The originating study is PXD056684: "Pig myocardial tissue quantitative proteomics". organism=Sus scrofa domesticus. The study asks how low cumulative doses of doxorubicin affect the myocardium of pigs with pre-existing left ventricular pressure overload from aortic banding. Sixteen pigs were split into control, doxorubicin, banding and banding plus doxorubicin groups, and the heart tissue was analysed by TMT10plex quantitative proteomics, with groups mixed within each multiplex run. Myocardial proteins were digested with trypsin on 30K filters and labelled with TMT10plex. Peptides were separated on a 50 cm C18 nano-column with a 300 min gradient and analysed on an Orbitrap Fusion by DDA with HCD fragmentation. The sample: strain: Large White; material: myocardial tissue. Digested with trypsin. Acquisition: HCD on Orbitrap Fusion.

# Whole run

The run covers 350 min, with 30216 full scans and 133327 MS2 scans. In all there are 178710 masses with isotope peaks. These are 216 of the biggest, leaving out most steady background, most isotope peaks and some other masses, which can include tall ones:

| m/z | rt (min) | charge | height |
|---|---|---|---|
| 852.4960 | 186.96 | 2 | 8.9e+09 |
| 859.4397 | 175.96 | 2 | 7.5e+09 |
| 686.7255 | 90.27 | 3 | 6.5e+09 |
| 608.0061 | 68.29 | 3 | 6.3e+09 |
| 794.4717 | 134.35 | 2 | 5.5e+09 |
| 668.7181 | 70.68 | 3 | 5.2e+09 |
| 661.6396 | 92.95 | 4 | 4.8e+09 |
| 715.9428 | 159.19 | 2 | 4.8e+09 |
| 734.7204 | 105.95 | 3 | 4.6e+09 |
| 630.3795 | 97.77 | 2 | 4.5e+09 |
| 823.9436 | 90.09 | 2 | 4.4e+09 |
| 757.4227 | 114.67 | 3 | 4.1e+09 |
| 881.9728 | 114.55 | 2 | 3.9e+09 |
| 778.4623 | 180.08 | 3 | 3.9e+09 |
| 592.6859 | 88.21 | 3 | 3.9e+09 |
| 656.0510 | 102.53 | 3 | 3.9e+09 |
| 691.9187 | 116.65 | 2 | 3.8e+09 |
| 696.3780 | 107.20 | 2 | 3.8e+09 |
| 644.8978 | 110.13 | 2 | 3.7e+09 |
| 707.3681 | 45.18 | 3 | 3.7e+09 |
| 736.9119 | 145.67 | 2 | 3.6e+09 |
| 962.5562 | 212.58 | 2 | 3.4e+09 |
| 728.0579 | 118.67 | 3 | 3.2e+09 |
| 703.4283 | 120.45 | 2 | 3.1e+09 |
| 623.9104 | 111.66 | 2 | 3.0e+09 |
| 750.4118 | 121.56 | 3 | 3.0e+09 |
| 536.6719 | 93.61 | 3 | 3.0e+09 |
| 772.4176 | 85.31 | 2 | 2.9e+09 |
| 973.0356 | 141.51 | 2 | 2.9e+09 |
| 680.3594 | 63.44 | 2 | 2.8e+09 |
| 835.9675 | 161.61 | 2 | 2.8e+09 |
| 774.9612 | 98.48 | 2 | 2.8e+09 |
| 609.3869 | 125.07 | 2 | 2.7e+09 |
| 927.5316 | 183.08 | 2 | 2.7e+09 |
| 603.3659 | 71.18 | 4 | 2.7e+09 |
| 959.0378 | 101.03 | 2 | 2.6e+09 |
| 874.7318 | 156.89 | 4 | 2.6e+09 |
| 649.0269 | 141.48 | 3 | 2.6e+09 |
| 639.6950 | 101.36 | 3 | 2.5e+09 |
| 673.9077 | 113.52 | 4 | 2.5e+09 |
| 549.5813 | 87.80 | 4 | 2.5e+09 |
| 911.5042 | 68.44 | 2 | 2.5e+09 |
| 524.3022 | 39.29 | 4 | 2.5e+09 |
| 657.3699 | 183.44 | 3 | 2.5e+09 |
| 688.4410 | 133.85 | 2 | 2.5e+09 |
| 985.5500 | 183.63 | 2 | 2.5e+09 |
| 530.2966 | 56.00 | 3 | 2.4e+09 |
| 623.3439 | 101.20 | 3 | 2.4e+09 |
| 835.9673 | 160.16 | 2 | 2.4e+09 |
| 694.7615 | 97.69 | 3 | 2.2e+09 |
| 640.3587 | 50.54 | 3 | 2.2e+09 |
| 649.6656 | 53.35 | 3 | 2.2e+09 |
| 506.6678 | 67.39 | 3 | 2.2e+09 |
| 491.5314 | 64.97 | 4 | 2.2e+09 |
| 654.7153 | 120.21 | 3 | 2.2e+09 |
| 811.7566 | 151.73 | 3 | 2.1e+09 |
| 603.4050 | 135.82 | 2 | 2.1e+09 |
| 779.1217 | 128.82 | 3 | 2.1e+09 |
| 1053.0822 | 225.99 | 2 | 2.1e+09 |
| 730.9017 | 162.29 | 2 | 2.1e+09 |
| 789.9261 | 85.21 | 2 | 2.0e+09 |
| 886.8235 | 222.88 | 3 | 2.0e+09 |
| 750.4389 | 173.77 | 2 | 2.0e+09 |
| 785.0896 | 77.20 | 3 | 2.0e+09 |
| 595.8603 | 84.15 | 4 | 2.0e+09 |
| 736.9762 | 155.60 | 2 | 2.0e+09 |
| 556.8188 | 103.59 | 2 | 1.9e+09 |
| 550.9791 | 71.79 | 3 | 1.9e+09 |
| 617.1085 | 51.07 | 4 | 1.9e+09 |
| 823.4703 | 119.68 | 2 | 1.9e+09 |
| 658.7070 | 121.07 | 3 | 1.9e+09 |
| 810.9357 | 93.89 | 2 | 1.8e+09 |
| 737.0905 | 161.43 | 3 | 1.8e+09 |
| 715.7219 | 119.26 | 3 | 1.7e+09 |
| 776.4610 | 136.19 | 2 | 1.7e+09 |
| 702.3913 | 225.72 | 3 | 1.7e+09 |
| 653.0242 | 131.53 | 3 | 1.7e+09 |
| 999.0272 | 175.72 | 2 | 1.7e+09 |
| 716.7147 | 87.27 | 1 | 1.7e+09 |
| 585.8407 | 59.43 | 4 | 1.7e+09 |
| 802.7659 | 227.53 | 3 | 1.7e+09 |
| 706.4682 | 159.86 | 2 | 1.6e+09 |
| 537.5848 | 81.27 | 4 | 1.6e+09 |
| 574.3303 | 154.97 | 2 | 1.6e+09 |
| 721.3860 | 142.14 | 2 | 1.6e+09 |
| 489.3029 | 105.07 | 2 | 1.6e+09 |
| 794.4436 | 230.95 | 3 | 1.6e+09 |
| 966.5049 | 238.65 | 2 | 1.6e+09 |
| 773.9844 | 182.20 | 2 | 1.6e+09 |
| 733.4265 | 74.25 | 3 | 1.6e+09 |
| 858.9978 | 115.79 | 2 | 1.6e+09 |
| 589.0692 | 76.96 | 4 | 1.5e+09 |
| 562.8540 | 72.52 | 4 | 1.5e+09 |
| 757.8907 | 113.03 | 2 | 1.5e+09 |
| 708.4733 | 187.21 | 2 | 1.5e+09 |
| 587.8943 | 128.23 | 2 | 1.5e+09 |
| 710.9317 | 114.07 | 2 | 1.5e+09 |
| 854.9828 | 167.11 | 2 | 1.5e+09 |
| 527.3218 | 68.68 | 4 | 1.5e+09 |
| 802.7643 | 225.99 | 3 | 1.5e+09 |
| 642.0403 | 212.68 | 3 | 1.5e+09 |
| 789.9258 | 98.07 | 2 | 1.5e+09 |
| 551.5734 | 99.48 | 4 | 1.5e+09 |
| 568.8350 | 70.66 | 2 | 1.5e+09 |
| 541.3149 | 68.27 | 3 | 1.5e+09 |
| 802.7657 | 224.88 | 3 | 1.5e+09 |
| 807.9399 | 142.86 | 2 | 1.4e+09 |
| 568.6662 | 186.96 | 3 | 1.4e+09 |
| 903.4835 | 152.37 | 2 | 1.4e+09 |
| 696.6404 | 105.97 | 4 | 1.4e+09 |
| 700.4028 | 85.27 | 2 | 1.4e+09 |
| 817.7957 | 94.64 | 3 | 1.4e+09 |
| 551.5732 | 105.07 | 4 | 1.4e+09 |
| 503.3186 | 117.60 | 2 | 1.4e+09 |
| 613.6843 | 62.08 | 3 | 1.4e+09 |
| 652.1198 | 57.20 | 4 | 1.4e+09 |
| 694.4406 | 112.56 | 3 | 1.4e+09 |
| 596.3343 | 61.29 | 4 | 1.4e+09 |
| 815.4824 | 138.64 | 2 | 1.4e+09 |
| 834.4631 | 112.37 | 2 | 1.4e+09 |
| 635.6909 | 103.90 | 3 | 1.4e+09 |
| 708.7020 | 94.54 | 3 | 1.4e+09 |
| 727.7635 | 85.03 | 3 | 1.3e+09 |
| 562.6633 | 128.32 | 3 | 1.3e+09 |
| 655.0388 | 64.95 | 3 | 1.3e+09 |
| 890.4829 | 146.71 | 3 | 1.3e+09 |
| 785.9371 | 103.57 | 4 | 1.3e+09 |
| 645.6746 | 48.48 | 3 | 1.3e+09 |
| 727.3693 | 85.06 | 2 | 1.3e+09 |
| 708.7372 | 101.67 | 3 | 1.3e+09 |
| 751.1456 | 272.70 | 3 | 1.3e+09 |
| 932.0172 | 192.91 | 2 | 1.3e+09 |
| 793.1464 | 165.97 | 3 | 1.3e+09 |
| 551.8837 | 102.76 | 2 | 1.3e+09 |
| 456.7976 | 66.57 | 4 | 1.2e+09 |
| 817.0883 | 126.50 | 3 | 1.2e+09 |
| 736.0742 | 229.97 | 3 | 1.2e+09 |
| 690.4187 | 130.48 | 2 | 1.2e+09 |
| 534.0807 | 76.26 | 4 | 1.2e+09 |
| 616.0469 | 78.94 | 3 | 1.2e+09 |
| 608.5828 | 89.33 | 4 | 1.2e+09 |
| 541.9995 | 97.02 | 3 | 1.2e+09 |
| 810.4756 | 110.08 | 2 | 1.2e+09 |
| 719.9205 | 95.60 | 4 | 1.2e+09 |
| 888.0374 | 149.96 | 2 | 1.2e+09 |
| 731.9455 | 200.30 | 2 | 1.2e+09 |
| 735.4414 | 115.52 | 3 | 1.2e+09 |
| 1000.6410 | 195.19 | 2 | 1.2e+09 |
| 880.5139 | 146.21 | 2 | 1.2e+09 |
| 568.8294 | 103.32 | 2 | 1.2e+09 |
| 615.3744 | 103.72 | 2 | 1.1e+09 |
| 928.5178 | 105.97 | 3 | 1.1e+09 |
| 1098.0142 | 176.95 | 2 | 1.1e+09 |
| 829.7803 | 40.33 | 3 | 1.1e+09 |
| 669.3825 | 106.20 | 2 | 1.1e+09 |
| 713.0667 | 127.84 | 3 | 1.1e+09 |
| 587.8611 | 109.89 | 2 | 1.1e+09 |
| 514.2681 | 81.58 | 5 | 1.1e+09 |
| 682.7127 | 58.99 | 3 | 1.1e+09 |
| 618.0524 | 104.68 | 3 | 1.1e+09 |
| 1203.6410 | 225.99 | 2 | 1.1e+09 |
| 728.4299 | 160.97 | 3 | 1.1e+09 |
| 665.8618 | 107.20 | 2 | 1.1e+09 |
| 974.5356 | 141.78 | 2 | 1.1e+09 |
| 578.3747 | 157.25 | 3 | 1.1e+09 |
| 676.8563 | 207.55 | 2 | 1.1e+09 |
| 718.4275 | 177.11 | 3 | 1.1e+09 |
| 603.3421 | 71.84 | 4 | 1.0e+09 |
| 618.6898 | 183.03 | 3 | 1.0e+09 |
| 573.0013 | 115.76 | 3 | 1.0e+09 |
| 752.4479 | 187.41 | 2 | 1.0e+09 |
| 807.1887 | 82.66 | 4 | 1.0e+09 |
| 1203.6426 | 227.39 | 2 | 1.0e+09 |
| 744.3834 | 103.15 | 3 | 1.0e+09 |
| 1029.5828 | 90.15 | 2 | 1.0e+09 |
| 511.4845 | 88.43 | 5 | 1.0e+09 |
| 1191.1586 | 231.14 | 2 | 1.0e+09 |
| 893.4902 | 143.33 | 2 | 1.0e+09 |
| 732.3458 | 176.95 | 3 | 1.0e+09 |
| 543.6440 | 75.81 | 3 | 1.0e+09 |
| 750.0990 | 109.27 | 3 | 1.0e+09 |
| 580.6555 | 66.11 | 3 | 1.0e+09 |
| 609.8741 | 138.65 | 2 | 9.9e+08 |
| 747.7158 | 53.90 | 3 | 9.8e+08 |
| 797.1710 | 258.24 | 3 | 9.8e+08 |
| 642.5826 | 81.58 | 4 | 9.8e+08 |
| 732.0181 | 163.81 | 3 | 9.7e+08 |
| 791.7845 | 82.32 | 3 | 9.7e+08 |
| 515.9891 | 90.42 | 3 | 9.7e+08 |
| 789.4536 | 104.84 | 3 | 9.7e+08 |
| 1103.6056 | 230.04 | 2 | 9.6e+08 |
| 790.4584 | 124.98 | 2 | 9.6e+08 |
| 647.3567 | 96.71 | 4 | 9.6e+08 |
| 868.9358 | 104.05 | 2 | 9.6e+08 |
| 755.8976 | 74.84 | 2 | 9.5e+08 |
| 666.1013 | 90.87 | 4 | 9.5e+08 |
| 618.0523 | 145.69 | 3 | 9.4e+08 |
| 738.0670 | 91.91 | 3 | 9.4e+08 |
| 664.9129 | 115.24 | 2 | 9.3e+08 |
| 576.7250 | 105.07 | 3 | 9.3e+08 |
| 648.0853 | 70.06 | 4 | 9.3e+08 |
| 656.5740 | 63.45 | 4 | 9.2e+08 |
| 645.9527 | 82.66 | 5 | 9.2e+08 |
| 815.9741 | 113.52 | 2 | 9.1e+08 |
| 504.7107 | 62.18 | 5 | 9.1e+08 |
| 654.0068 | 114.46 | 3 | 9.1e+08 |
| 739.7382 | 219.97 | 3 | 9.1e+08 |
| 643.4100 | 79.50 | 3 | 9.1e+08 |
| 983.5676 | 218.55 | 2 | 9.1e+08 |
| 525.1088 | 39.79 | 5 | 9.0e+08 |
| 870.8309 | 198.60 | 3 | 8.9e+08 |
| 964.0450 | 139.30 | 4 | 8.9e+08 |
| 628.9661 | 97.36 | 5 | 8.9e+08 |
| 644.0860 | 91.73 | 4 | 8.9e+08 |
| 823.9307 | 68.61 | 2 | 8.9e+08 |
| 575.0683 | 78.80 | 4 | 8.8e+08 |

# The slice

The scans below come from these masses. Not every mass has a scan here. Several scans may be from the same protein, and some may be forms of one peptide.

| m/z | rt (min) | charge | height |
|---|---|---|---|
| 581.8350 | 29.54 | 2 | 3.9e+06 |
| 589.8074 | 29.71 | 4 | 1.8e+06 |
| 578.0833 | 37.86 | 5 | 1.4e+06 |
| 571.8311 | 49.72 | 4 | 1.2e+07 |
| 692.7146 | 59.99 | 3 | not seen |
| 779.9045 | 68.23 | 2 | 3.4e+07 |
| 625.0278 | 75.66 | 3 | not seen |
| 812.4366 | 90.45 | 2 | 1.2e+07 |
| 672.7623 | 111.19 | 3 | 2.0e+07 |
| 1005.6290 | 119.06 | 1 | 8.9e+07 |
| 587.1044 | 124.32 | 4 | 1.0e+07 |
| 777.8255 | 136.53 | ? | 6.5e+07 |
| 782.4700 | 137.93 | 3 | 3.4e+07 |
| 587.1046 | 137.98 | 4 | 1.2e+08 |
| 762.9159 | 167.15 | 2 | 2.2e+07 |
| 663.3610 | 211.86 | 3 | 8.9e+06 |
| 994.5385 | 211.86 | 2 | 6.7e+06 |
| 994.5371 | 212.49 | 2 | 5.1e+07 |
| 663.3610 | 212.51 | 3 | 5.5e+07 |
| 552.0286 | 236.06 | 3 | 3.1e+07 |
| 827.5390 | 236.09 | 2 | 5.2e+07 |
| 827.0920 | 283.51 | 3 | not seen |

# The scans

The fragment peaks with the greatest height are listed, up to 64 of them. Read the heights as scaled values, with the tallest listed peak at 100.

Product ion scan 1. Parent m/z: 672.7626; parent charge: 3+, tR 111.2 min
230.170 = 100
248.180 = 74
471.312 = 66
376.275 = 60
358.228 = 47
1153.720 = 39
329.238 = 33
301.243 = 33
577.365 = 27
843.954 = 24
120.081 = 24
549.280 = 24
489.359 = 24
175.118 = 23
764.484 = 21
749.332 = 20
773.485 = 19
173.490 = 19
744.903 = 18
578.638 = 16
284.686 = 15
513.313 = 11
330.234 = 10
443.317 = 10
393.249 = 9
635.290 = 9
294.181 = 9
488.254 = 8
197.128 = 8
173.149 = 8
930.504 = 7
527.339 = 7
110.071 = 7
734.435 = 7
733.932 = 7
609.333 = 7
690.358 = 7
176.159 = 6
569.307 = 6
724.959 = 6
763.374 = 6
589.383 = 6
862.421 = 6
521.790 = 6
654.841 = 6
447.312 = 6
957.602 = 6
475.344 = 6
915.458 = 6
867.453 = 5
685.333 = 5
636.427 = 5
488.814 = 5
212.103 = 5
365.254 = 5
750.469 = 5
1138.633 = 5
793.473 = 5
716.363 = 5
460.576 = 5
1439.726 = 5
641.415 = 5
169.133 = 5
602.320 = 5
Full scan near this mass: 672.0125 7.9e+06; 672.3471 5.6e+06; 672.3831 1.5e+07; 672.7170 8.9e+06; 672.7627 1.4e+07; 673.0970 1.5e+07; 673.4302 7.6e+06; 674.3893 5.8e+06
Marked peaks:
y1 +R	175.12
y5	513.31
y7 +SK(tmt)	957.60
y9 +PV	1153.72
y9 2+	577.37
y12 2+ +PVV	724.96
y13 2+ +P	773.49
b1 +(tmt)-Q	358.23
b2 +L	471.31
b5 +PPV	764.48
a1	330.23
a2	443.32
PPV internal	294.18
PPVV internal	393.25
PVSK(tmt) internal	641.42
tag ion	230.17
Peptide: (tmt)-QLPPVVPVSK(tmt)PGALR
How sure: 0.99
Close rivals: nothing close
From: Telethonin (A0A8D0Q1X4)
Looks chimeric with: (tmt)-EEM(ox)NLEDSANFIK(tmt) [z=3] - y1 376.28, b2 488.25, y2 489.36, b3 635.29, y3 636.43, b4 749.33, y4 750.47, b5 862.42

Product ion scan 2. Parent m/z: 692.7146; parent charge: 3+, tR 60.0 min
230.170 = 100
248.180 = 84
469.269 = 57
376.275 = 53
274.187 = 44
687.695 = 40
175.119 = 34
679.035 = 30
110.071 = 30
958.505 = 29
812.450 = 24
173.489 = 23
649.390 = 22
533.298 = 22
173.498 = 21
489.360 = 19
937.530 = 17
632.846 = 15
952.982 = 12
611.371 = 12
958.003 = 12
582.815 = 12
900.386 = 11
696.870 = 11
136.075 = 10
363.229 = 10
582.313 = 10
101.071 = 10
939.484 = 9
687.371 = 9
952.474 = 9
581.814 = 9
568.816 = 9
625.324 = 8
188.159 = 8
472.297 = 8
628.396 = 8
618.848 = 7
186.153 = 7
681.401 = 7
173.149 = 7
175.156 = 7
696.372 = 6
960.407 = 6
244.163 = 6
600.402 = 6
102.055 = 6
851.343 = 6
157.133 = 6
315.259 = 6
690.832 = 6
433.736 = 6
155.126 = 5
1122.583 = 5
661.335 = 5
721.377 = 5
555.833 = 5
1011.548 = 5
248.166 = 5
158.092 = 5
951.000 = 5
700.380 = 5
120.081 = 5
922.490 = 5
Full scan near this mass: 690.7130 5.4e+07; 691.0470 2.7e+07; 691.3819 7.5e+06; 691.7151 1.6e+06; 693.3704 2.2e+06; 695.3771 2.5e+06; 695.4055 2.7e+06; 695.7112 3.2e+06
Marked peaks:
y1 +K(tmt)	376.28
y2 +I	489.36
y3 +C(cam)	649.39
y4 +Y	812.45
y6 +AQ	1011.55
b3 +(tmt)-REL	628.40
b4 2+ +P	363.23
b6 +PD	937.53
b6 2+	469.27
b7 2+ +Q	533.30
b8 2+ +A	568.82
b9 2+ +Q	632.85
y7-NH3	1122.58
b3-NH3	611.37
a3	600.40
imm. Q	101.07
imm. E	102.06
imm. Y	136.08
tag ion	230.17
Peptide: (tmt)-RELPPDQAQYC(cam)IK(tmt)
How sure: 0.99
Close rivals: nothing close
From: F-actin cross-linking protein (ACTN2, F1RHL9)

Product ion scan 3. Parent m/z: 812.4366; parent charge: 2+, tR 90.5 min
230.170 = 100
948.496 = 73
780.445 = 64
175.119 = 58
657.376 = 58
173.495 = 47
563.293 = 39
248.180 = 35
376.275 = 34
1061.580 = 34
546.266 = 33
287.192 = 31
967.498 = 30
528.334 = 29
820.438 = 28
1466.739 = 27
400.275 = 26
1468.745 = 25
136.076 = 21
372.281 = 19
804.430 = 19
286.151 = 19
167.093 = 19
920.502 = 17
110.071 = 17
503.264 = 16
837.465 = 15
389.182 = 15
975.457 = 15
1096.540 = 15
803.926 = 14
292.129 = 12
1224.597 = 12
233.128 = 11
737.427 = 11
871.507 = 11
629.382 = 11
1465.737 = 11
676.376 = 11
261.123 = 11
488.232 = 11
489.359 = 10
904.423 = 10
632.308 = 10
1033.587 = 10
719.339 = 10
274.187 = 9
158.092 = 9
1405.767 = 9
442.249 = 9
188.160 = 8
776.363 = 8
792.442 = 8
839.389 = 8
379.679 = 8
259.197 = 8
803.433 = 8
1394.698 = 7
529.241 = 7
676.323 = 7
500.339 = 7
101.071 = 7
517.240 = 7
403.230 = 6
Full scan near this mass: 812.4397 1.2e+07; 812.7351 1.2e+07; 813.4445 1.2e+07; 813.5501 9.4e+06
Marked peaks:
y1 +R	175.12
y4 +PYQ	563.29
y5 +L	676.38
y6 +Q	804.43
y7 +Y	967.50
y8 +E	1096.54
y9 +Q	1224.60
b1 +(tmt)-G	287.19
b2 +L	400.28
b3 +Q	528.33
b4 +E	657.38
b5 +Y	820.44
b6 +Q	948.50
b7 +L	1061.58
y1-NH3	158.09
y2-NH3	286.15
y4-NH3	546.27
a1	259.20
a2	372.28
a3	500.34
a4	629.38
a5	792.44
a6	920.50
a7	1033.59
precursor-H2O 2+	803.43
precursor-NH3 2+	803.93
PY-CO internal	233.13
PY internal	261.12
YQ internal	292.13
PYQ internal	389.18
imm. Q	101.07
imm. Y	136.08
tag ion	230.17
Peptide: (tmt)-GLQEYQLPYQR
How sure: 0.99
Close rivals: nothing close
From: Telethonin (A0A8D0Q1X4)

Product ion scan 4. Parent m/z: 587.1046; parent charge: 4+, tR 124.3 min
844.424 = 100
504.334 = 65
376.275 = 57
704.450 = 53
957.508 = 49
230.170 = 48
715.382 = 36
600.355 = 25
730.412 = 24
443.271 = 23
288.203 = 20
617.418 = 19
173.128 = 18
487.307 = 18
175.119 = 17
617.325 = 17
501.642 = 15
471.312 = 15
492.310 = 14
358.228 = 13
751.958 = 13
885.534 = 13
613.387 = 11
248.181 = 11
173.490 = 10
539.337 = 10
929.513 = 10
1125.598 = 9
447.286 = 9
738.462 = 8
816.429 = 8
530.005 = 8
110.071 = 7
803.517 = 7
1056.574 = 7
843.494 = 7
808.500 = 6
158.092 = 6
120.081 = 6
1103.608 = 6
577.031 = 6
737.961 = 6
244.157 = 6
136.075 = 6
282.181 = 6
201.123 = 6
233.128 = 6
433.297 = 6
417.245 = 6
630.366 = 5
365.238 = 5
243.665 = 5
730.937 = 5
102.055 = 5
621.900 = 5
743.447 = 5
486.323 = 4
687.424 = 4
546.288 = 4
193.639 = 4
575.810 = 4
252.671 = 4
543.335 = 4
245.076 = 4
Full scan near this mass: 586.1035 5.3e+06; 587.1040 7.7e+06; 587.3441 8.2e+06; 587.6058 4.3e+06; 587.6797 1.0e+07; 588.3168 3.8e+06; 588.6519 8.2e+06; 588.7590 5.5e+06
Marked peaks:
y1 +R	175.12
y2 +L	288.20
y3 +E	417.25
y4 +E	546.29
y5 +A	617.33
y6 +L	730.41
y7 +I	843.49
y9 +PY	1103.61
y10 2+ +K(tmt)	730.94
b1 2+ +(tmt)-R	193.64
b6	885.53
b6 2+	443.27
b7 2+ +K(tmt)	621.90
b8 3+ +P	447.29
b9 2+ +Y	751.96
b9 3+	501.64
b10 2+ +I	808.50
b10 3+	539.34
b11 3+ +L	577.03
y1-NH3	158.09
b7-NH3 2+	613.39
b9-NH3 2+	743.45
imm. E	102.06
imm. Y	136.08
tag ion	230.17
Peptide: (tmt)-RILASDK(tmt)PYILAEELR
How sure: 0.99
Close rivals: nothing close
From: F-actin cross-linking protein (ACTN2, F1RHL9)

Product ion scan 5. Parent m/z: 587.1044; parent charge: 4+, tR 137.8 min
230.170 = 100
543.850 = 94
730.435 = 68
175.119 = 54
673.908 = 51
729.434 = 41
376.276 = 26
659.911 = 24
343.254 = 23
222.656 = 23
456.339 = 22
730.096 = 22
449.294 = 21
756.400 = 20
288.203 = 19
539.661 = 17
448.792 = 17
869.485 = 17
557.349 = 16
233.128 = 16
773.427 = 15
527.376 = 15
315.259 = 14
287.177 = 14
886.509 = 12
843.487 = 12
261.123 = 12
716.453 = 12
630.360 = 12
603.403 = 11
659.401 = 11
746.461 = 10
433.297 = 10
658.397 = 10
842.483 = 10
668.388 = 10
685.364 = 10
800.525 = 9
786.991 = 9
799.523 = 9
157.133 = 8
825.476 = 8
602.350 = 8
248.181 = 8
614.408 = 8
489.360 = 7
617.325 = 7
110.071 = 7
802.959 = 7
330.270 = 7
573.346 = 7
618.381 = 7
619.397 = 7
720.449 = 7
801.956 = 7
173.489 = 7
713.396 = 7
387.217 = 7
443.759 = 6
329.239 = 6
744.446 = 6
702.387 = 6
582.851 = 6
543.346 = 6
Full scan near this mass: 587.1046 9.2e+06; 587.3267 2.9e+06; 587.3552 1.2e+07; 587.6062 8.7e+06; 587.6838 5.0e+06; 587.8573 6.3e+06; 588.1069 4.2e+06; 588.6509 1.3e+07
Marked peaks:
y1 +R	175.12
y3 2+ +LR	222.66
y4 +E	573.35
y4 2+	287.18
y5 +E	702.39
y6 +A	773.43
y6 2+	387.22
y7 +L	886.51
y7 2+	443.76
y10 2+ +PYI	630.36
y11 3+ +K(tmt)	539.66
y15 3+	668.39
b1 +(tmt)-I	343.25
b2 +L	456.34
b3 +A	527.38
b4 +S	614.41
b5 +D	729.43
b6 2+ +K(tmt)	543.85
b8 2+ +PY	673.91
b10 2+ +IL	786.99
y5-NH3	685.36
y6-NH3	756.40
y7-NH3	869.49
a1	315.26
precursor-NH3 4+	582.85
PY-CO internal	233.13
PY internal	261.12
K(tmt)PY internal	618.38
tag ion	230.17
Peptide: (tmt)-ILASDK(tmt)PYILAEELRR
How sure: 0.99
Close rivals: nothing close
From: F-actin cross-linking protein (ACTN2, F1RHL9)

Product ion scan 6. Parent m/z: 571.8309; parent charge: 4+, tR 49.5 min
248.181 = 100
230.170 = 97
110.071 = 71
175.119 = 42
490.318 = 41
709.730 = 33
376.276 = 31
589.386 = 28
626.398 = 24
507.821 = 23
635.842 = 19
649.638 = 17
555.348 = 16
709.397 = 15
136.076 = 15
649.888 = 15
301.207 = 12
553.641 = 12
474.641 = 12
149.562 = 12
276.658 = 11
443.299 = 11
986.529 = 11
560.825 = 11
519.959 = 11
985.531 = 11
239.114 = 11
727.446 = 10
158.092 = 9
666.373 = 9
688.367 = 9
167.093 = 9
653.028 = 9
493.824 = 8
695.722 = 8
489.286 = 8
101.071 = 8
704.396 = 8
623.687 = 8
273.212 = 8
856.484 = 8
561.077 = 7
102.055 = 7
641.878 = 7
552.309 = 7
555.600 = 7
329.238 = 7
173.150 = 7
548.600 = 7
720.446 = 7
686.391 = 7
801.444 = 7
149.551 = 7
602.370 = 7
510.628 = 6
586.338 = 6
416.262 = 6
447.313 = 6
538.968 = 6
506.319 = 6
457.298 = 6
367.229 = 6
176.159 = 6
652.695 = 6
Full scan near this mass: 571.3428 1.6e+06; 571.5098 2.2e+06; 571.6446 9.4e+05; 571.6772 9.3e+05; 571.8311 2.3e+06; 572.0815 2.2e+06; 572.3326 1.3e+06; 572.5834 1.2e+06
Marked peaks:
y1 +R	175.12
y3 +QL	416.26
y5 +PI	626.40
y6 +T	727.45
y7 +E	856.48
y8 +E	985.53
y10 2+ +ER	635.84
y15 3+	652.70
b1 +(tmt)-V	329.24
b3 +GA	457.30
b5 2+ +AK(tmt)	443.30
b6 2+ +E	507.82
b10 3+	519.96
b11 3+ +T	553.64
b13 3+ +PI	623.69
b14 3+ +Q	666.37
y1-NH3	158.09
b8-NH3 2+	641.88
imm. Q	101.07
imm. E	102.06
tag ion	230.17
y15 3+ 13C	653.03
y8 13C	986.53
Peptide: (tmt)-VGAAK(tmt)EEREETPIQLR
How sure: 0.99
Close rivals: nothing close
From: Telethonin (A0A8D0Q1X4)

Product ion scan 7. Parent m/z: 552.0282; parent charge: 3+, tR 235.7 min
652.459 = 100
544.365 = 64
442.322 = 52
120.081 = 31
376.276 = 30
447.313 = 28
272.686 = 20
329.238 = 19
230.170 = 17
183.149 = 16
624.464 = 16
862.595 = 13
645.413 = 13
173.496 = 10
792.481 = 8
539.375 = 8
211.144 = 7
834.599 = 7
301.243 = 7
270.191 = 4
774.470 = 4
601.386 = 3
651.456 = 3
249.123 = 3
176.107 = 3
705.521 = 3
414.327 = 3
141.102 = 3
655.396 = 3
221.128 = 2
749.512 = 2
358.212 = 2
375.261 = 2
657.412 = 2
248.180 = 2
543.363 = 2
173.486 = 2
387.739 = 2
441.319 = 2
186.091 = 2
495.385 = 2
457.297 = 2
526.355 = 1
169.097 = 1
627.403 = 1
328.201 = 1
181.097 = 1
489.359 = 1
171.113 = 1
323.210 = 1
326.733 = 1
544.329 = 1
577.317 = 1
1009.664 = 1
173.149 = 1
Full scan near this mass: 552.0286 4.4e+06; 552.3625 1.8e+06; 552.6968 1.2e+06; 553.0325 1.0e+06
Marked peaks:
y1 +K(tmt)	376.28
y2 +A	447.31
y3 +P	544.37
y3 2+	272.69
y4 +T	645.41
y4 2+	323.21
y5 +F	792.48
b1 +(tmt)-V	329.24
b2 +L	442.32
b3 +P	539.38
b4 +L	652.46
b5 +P	749.51
b6 +I	862.60
b7 +F	1009.66
y3-H2O	526.36
y4-H2O	627.40
y5-H2O	774.47
y5-H2O 2+	387.74
a1	301.24
a2	414.33
a4	624.46
a6	834.60
PA-CO internal	141.10
PA internal	169.10
LP-CO internal	183.15
LP internal	211.14
FT-CO internal	221.13
FT internal	249.12
PIF internal	358.21
imm. F	120.08
tag ion	230.17
Peptide: (tmt)-VLPLPIFTPAK(tmt)
How sure: 0.99
Close rivals: nothing close
From: Telethonin (A0A8D0Q1X4)

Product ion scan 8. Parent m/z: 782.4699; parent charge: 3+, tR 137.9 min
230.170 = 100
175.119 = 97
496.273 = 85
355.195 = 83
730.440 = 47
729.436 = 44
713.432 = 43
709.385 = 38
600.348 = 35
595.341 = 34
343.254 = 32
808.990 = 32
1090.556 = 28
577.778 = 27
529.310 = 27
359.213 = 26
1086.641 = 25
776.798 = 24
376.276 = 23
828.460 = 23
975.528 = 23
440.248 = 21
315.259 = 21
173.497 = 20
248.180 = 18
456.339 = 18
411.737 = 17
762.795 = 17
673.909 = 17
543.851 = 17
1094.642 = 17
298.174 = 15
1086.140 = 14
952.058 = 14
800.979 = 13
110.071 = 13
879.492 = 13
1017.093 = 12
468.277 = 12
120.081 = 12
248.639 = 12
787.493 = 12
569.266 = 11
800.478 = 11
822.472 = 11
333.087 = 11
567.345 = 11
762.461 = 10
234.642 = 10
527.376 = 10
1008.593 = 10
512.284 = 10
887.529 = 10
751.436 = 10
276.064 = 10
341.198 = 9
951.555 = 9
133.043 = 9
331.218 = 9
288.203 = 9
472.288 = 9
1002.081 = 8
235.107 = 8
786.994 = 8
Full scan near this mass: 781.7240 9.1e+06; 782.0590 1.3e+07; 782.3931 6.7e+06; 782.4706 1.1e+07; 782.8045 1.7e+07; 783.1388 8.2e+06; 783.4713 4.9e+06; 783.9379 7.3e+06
Same neutral mass as scan 5, at another charge and at about the same time. Shared peaks include that scan's b1, b2, b3, b5, b6 2+, b8 2+, b10 2+ and y1.
Marked peaks:
y1 +R	175.12
y2 +R	331.22
y11 2+	808.99
y15 2+	1002.08
b1 +(tmt)-I	343.25
b2 +L	456.34
b3 +A	527.38
b5 +SD	729.44
b6 2+ +K(tmt)	543.85
b8 2+ +PY	673.91
b10 2+ +IL	786.99
b13 2+ +AEE	951.56
b15 2+ +LR	1086.14
y11-NH3 2+	800.48
a1	315.26
precursor-NH3 3+	776.80
tag ion	230.17
b10 2+ 13C	787.49
y11-NH3 2+ 13C	800.98
b13 2+ 13C	952.06
b15 2+ 13C	1086.64
Peptide: (tmt)-ILASDK(tmt)PYILAEELRR
How sure: 0.99
Close rivals: nothing close
From: F-actin cross-linking protein (ACTN2, F1RHL9)
Looks chimeric with: (tmt)-EHVNLGC(cam)DVDFDIAGPSIR [z=3] - y2 288.20, y4 472.29, b2 496.27, y5 529.31, b3 595.34, y6 600.35, b4 709.39, y7 713.43, b5 822.47, y8 828.46, b6 879.49, y9 975.53, y10 1090.56

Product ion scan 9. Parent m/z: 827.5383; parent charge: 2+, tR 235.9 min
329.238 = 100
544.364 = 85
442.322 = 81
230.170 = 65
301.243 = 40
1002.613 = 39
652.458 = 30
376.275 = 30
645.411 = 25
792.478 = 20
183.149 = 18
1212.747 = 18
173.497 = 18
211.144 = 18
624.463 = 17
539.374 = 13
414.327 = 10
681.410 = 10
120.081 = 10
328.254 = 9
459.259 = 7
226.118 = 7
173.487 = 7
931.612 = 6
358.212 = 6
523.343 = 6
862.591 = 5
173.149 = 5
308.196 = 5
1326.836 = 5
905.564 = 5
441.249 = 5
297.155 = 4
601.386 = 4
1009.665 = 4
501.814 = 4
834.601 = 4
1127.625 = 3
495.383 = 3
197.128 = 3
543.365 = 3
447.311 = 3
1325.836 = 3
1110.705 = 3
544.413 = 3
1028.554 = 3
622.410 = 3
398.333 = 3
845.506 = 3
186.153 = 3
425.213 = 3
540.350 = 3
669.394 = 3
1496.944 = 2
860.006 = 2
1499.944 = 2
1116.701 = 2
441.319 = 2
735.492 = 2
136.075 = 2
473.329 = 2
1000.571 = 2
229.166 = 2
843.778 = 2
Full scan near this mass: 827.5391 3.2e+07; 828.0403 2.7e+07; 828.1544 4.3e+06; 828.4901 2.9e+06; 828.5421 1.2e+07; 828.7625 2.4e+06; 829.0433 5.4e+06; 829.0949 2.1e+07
The same neutral mass as scan 7, in a different charge state and at about the same time. Shared peaks include scan 7's b4, b6, b7, y1, y2, y3, y4 and y5.
Marked peaks:
y1 +K(tmt)	376.28
y2 +A	447.31
y3 +P	544.36
y4 +T	645.41
y5 +F	792.48
y6 +I	905.56
y7 +P	1002.61
y7 2+	501.81
y9 +PL	1212.75
y10 +L	1325.84
b1 +(tmt)-V	329.24
b2 +L	442.32
b3 +P	539.37
b4 +L	652.46
b6 +PI	862.59
b7 +F	1009.67
b8 +T	1110.71
a1	301.24
a2	414.33
a4	624.46
a6	834.60
LP-CO internal	183.15
LP internal	211.14
PLP internal	308.20
PIF internal	358.21
PIFT internal	459.26
PLPIFT internal	669.39
imm. F	120.08
tag ion	230.17
y10 13C	1326.84
Peptide: (tmt)-VLPLPIFTPAK(tmt)
How sure: 0.99
Close rivals: nothing close
From: Telethonin (A0A8D0Q1X4)
Looks chimeric with: (tmt)-APPSVFAEVPQAQPVLVFK(tmt) [z=3] - y2 523.34, y3 622.41, b5 681.41, y4 735.49, y6 931.61, b8 1028.55, b9 1127.63

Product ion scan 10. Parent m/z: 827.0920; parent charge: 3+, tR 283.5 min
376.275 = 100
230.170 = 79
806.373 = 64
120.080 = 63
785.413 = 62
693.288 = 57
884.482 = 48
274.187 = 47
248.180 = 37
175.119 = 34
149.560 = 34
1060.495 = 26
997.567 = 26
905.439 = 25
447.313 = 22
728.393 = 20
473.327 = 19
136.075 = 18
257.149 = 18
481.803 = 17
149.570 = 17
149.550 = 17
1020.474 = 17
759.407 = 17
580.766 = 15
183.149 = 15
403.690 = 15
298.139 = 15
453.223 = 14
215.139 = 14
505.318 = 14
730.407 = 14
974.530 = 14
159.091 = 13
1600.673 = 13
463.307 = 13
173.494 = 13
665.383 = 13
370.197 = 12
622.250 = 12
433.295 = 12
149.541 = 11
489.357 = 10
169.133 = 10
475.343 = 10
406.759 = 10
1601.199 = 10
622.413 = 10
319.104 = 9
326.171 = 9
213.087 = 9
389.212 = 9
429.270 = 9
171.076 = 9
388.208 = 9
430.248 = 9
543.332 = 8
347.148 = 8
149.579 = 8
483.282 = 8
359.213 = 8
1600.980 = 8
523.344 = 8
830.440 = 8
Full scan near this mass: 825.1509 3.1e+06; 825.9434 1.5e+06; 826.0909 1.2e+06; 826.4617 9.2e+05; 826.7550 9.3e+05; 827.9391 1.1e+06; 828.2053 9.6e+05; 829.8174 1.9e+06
Marked peaks:
y1 +R	175.12
y2 +V	274.19
y3 +D	389.21
y6 +LDL	730.41
y8 +FP	974.53
b1 +(tmt)-E	359.21
b2 +A	430.25
b3 +L	543.33
b5 +TD	759.41
b6 +A	830.44
b8 +DD	1060.50
imm. F	120.08
tag ion	230.17
Peptide: (tmt)-EALTDADDFGLQFPLDLDVR
How sure: 0.99
Close rivals: nothing close
From: Phospholipid scramblase (PLSCR3, A0A8D1VN89)

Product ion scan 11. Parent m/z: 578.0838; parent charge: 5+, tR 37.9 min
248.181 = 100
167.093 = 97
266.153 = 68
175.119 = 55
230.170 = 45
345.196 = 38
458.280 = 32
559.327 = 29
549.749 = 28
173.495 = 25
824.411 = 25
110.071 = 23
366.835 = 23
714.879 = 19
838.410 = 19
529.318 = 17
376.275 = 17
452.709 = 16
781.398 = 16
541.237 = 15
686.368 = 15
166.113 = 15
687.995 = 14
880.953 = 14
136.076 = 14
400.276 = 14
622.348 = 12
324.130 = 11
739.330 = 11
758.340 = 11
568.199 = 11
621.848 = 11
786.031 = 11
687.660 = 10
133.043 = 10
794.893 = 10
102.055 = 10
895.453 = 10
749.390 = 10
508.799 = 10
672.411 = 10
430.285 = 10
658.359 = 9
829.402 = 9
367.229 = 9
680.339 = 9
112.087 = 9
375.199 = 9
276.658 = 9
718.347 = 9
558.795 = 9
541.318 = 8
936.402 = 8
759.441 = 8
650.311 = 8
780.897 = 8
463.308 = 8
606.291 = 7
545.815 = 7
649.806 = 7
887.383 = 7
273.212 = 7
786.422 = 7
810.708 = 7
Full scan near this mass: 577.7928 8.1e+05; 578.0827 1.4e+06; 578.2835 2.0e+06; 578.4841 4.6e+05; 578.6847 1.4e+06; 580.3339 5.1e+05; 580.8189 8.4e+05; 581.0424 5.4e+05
Marked peaks:
y1 +R	175.12
y2 2+ +R	166.11
y4 2+ +AE	266.15
y7 2+ +EED	452.71
y8 2+ +H(cam)	549.75
y8 3+	366.84
y9 2+ +L	606.29
y10 2+ +S	649.81
y12 2+ +GC(cam)	758.34
y14 2+ +EE	887.38
b1 +(tmt)-D	345.20
b2 +L	458.28
b3 +T	559.33
b4 +L	672.41
b5 +S	759.44
b7 2+ +TR	508.80
b9 2+ +PE	621.85
b10 2+ +E	686.37
b11 2+ +G	714.88
b12 2+ +C(cam)	794.89
b13 2+ +S	838.41
b18 3+	786.03
y8-NH3 2+	541.24
b3-H2O	541.32
b13-H2O 2+	829.40
a2	430.29
H(cam)E internal	324.13
H(cam)EED internal	568.20
imm. E	102.06
imm. H	110.07
imm. R-NH3	112.09
imm. C(cam)	133.04
tag ion	230.17
b9 2+ 13C	622.35
y10 2+ 13C	650.31
Peptide: (tmt)-DLTLSTRPEEGC(cam)SLH(cam)EEDAERR
How sure: 0.90
Close rivals: nothing close
From: Telethonin (A0A8D0Q1X4)

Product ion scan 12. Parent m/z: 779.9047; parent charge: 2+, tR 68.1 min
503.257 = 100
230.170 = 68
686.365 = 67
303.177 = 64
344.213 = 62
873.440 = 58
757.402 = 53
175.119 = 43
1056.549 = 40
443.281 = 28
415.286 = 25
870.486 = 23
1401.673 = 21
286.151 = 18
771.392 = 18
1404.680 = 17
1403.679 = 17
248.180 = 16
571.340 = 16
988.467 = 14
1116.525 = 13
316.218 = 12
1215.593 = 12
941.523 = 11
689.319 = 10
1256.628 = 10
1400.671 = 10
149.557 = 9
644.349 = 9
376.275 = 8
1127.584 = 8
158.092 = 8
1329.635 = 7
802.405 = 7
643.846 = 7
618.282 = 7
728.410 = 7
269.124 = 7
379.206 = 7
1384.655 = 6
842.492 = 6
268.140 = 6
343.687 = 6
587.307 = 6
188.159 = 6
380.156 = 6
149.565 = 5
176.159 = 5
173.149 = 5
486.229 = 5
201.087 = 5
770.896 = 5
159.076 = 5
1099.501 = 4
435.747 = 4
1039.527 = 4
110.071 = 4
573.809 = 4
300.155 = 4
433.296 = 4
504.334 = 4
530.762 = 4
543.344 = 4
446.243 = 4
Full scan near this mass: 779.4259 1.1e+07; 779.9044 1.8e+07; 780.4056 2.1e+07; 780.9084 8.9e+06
Marked peaks:
y1 +R	175.12
y2 +Q	303.18
y4 +AE	503.26
y5 +D	618.28
y6 +A	689.32
y7 +I	802.41
y8 +A	873.44
y9 +D	988.47
y10 +Q	1116.53
y11 +V	1215.59
b1 +(tmt)-N	344.21
b2 +V	443.28
b3 +Q	571.34
b4 +D	686.37
b5 +A	757.40
b6 +I	870.49
b7 +A	941.52
b8 +D	1056.55
b9 +A	1127.58
b10 +E	1256.63
y1-NH3	158.09
y2-NH3	286.15
y4-NH3	486.23
y10-NH3	1099.50
b8-NH3	1039.53
a1	316.22
a2	415.29
a3	543.34
a6	842.49
precursor-H2O 2+	770.90
precursor-NH3 2+	771.39
AE internal	201.09
DAI internal	300.16
tag ion	230.17
Peptide: (tmt)-NVQDAIADAEQR
How sure: 0.99
Close rivals: nothing close
From: Keratin, type II cytoskeletal 2 epidermal (KRT2, P35908, Homo sapiens) (or a close relative), a common contaminant

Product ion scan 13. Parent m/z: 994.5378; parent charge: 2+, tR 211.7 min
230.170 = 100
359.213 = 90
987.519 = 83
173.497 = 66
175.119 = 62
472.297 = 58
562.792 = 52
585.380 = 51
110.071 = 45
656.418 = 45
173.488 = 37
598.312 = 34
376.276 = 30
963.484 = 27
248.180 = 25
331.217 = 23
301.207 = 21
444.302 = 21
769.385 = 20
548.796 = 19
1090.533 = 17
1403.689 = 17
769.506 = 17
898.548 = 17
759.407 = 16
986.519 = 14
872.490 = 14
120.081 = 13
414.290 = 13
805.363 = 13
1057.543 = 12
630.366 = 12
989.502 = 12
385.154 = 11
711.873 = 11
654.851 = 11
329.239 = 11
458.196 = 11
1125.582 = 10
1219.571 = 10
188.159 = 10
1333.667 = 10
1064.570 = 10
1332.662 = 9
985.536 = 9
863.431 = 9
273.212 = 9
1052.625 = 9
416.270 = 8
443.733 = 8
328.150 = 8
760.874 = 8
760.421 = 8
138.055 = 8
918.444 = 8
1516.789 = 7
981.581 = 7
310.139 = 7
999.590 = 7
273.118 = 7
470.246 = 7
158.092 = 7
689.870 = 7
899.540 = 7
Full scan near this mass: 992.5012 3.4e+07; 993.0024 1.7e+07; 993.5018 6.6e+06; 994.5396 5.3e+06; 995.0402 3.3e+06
Marked peaks:
y1 +R	175.12
y7	805.36
y8 +L	918.44
y10 +TA	1090.53
y11 +E	1219.57
y12 +L	1332.66
y13 +A	1403.69
y14 +L	1516.79
b1 +(tmt)-E	359.21
b2 +L	472.30
b3 +L	585.38
b4 +A	656.42
b5 +L	769.51
b6 +E	898.55
b7 +T	999.59
y1-NH3	158.09
y2-NH3	273.12
b7-H2O	981.58
b8-H2O	1052.63
a1	331.22
a2	444.30
precursor-H2O 2+	985.54
tag ion	230.17
y12 13C	1333.67
Peptide: (tmt)-ELLALETALGGQC(cam)LDR
How sure: 0.99
Close rivals: nothing close
From: Telethonin (A0A8D0Q1X4)
Looks chimeric with: (tmt)-AISEELDHALNDMTSI [z=2] - b2 414.29, b4 630.37, b5 759.41, b6 872.49, b7 987.52

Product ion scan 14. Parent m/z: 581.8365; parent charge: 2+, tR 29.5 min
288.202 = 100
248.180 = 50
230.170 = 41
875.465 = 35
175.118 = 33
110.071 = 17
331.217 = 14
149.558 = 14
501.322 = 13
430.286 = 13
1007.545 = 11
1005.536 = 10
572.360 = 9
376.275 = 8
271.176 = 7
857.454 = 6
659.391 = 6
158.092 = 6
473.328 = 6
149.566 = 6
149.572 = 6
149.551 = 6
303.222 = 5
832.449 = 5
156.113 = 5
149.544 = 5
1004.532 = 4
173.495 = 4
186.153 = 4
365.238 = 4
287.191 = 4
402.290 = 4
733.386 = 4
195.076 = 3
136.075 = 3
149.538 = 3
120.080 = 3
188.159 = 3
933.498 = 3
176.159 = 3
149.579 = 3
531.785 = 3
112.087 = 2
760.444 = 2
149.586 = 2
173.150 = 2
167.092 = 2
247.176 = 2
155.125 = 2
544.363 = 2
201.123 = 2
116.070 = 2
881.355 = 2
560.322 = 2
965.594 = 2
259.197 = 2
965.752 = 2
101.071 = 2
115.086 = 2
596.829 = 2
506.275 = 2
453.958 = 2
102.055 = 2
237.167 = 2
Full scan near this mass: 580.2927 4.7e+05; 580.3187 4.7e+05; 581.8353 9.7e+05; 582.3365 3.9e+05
Marked peaks:
y1 +R	175.12
y2 +I	288.20
y7	733.39
y8 +V	832.45
b1 +(tmt)-T	331.22
b2 +V	430.29
b3 +A	501.32
b4 +A	572.36
b5 +S	659.39
b6 +T	760.44
b7 +D	875.47
y1-NH3	158.09
y2-NH3	271.18
b7-H2O	857.45
a1	303.22
a2	402.29
a3	473.33
a4	544.36
imm. R-NH3	112.09
tag ion	230.17
Peptide: (tmt)-TVAASTDIR
How sure: 0.99
Close rivals: nothing close
From: Lysosome-associated membrane glycoprotein 1 (LAMP1, A0A8D1DTS3)

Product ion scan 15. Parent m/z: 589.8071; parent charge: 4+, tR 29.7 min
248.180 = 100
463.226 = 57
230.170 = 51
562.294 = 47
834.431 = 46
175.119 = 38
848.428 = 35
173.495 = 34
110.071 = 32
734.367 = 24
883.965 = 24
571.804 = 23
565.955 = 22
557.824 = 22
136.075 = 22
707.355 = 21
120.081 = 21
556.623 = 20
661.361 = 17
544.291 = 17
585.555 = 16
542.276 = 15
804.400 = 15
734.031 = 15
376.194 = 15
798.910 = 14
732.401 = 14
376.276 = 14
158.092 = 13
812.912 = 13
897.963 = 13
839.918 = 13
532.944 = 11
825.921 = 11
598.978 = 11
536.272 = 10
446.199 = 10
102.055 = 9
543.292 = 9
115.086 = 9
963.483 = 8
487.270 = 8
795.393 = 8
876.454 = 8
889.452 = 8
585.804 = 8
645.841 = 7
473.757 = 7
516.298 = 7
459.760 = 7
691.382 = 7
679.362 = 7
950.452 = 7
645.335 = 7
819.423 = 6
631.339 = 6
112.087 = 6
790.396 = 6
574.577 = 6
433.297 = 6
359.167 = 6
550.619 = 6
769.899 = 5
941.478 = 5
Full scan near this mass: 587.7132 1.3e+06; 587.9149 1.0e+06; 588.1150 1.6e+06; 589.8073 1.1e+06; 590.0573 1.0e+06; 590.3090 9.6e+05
Marked peaks:
y1 +R	175.12
y4 +GGS	376.19
y5 +S	463.23
y6 +V	562.29
y7 +V	661.36
y8 +A	732.40
y9 +S	819.42
y10 +G	876.45
y11 +S	963.48
y22 2+	950.45
b9 2+	473.76
b16 2+	812.91
b16 3+	542.28
b17 2+ +A	848.43
b17 3+	565.96
b18 2+ +V	897.96
b18 3+	598.98
y1-NH3	158.09
y4-NH3	359.17
y5-NH3	446.20
b10-NH3 2+	543.29
b11-NH3 2+	571.80
b12-NH3 2+	645.34
b16-NH3 2+	804.40
b17-NH3 2+	839.92
b18-NH3 2+	889.45
precursor-NH3 4+	585.56
imm. R-NH3	112.09
imm. F	120.08
tag ion	230.17
precursor-NH3 4+ 13C	585.80
b12-NH3 2+ 13C	645.84
Peptide: (tmt)-GR(me)GGGGGGFRGFSSGSAVVSGGSR
How sure: 0.30
Close rivals: (tmt)-GRGGGGGGFR(me)GFSSGSAVVSGGSR 0.05
The fragments leave the site open.
From: Keratin, type II cytoskeletal 2 epidermal (KRT2, P35908, Homo sapiens) (or a close relative), a common contaminant, if the peptide is right

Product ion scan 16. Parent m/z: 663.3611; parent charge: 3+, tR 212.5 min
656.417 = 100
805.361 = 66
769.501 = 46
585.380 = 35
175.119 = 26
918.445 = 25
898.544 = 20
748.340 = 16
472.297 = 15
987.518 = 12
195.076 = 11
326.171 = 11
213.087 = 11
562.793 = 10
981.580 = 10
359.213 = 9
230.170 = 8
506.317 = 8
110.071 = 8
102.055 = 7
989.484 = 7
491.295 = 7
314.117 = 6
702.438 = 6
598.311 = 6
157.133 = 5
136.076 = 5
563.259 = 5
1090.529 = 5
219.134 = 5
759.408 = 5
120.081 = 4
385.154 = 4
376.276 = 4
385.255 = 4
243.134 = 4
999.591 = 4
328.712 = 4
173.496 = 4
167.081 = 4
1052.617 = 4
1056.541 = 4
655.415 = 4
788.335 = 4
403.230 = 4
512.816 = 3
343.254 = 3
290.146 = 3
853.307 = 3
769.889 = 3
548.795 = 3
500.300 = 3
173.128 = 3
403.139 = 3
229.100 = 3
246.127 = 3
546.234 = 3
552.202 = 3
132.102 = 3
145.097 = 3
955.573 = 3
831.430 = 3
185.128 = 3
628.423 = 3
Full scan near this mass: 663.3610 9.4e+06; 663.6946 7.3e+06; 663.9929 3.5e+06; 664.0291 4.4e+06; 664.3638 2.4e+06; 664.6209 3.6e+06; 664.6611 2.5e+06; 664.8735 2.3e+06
Same neutral mass as scan 13, in a different charge state. Recurring here: that scan's b4, b5, b6, b7, y1, y7, y8 and y10.
Marked peaks:
y1 +R	175.12
y2 +D	290.15
y3 +L	403.23
y4 +C(cam)	563.26
y6 +GQ	748.34
y7 +G	805.36
y8 +L	918.45
y9 +A	989.48
y10 +T	1090.53
b1 +(tmt)-E	359.21
b2 +L	472.30
b3 +L	585.38
b4 +A	656.42
b5 +L	769.50
b6 +E	898.54
b7 +T	999.59
y4-NH3	546.23
y7-NH3	788.34
b7-H2O	981.58
b8-H2O	1052.62
a4	628.42
LA-CO internal	157.13
LA internal	185.13
LE internal	243.13
GGQC(cam) internal	403.14
imm. E	102.06
tag ion	230.17
Peptide: (tmt)-ELLALETALGGQC(cam)LDR
How sure: 0.99
Close rivals: nothing close
From: Telethonin (A0A8D0Q1X4)

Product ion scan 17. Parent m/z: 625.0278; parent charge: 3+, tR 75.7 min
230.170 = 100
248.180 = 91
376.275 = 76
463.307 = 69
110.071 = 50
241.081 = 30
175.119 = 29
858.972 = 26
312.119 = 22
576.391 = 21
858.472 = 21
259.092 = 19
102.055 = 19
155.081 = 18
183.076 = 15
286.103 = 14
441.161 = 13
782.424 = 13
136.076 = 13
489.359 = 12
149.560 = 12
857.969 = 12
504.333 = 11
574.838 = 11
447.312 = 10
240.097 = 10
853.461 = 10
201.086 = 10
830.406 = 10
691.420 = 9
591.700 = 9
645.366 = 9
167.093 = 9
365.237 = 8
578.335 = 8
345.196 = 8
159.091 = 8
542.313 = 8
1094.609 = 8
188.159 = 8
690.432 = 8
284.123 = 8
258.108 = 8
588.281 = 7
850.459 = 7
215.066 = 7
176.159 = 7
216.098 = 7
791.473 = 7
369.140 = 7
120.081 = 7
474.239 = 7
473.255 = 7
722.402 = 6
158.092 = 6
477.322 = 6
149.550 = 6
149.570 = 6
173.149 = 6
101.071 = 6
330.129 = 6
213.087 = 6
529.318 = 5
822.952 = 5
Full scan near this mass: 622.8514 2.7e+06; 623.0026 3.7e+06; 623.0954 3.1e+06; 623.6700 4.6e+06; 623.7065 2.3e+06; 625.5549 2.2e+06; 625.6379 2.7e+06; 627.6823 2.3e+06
Marked peaks:
y1 +K(tmt)	376.28
y2 +L	489.36
b2 +(tmt)-ED	474.24
y7-H2O 2+	691.42
imm. E	102.06
imm. F	120.08
imm. Y	136.08
tag ion	230.17
Peptide: (tmt)-EDFNK(tmt)EYLK(tmt)
How sure: 0.35
Close rivals: nothing close
From: Acid sphingomyelinase-like phosphodiesterase (A0A480YIE4), if the peptide is right

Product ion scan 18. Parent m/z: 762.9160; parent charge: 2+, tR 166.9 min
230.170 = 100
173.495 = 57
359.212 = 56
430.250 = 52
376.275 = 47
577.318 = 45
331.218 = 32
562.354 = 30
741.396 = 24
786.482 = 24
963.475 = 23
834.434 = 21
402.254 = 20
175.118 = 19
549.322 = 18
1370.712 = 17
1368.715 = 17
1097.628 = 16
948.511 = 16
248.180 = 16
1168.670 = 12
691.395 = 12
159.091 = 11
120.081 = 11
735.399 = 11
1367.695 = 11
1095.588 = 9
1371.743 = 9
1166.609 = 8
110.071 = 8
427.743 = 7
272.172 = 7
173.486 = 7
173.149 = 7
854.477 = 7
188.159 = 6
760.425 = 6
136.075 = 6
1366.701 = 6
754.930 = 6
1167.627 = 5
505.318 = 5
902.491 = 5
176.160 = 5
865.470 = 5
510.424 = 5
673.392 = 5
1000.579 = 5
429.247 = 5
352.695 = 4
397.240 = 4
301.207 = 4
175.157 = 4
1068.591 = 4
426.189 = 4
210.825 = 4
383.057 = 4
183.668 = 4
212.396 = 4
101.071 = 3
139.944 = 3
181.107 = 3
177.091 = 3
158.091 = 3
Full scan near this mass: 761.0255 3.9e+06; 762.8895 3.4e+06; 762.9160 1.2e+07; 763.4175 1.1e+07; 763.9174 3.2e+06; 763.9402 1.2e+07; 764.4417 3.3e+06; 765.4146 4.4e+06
Marked peaks:
y1 +K(tmt)	376.28
y2 +W	562.35
y3 +E	691.40
y5 +WA	948.51
y6 +F	1095.59
y7 +A	1166.61
b1 +(tmt)-E	359.21
b2 +A	430.25
b3 +F	577.32
b5 +WA	834.43
b6 +E	963.48
y3-H2O	673.39
a1	331.22
a2	402.25
a3	549.32
imm. F	120.08
imm. W	159.09
tag ion	230.17
Peptide: (tmt)-EAFWAEWK(tmt)
How sure: 0.99
Close rivals: nothing close
From: Telethonin (A0A8D0Q1X4)

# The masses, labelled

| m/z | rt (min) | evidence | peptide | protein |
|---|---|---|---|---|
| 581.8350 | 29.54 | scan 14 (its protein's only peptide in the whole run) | (tmt)-TVAASTDIR | LAMP1 (rests on one peptide) |
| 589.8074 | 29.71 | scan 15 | (tmt)-GR(me)GGGGGGFRGFSSGSAVVSGGSR (only a guess) | KRT2 of Homo sapiens (or a close relative), a contaminant, if the peptide is right |
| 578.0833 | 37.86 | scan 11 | (tmt)-DLTLSTRPEEGC(cam)SLH(cam)EEDAERR | Telethonin (A0A8D0Q1X4) |
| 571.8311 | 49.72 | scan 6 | (tmt)-VGAAK(tmt)EEREETPIQLR | Telethonin (A0A8D0Q1X4) |
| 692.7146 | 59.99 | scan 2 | (tmt)-RELPPDQAQYC(cam)IK(tmt) | ACTN2 |
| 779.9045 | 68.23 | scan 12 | (tmt)-NVQDAIADAEQR | KRT2 of Homo sapiens (or a close relative), a contaminant |
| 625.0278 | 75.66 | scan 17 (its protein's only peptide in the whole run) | (tmt)-EDFNK(tmt)EYLK(tmt) (only a guess) | Acid sphingomyelinase-like phosphodiesterase (A0A480YIE4), if the peptide is right (rests on one peptide) |
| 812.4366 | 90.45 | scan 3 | (tmt)-GLQEYQLPYQR | Telethonin (A0A8D0Q1X4) |
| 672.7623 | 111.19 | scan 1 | (tmt)-QLPPVVPVSK(tmt)PGALR | Telethonin (A0A8D0Q1X4) |
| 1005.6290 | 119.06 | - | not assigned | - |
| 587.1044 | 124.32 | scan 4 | (tmt)-RILASDK(tmt)PYILAEELR | ACTN2 |
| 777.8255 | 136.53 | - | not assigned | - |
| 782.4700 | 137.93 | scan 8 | (tmt)-ILASDK(tmt)PYILAEELRR | ACTN2 |
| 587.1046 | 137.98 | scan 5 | (tmt)-ILASDK(tmt)PYILAEELRR | ACTN2 |
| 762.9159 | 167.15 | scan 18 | (tmt)-EAFWAEWK(tmt) | Telethonin (A0A8D0Q1X4) |
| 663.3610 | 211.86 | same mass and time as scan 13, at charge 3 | (tmt)-ELLALETALGGQC(cam)LDR | Telethonin (A0A8D0Q1X4) |
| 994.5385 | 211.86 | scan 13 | (tmt)-ELLALETALGGQC(cam)LDR | Telethonin (A0A8D0Q1X4) |
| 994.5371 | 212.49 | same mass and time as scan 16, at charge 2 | (tmt)-ELLALETALGGQC(cam)LDR | Telethonin (A0A8D0Q1X4) |
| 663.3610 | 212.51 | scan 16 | (tmt)-ELLALETALGGQC(cam)LDR | Telethonin (A0A8D0Q1X4) |
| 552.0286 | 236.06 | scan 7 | (tmt)-VLPLPIFTPAK(tmt) | Telethonin (A0A8D0Q1X4) |
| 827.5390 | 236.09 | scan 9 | (tmt)-VLPLPIFTPAK(tmt) | Telethonin (A0A8D0Q1X4) |
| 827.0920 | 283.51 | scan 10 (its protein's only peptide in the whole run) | (tmt)-EALTDADDFGLQFPLDLDVR | PLSCR3 (rests on one peptide) |

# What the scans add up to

- Scans 1, 3, 6, 7, 9, 11, 13, 16 and 18: 7 peptides of Telethonin (A0A8D0Q1X4). These scans cover residues 114-143, 172-225 and 234-248 of its 262 residues.
- Scans 2, 4, 5 and 8: 3 peptides of F-actin cross-linking protein (ACTN2, F1RHL9). These scans cover residues 836-864 of its 894 residues.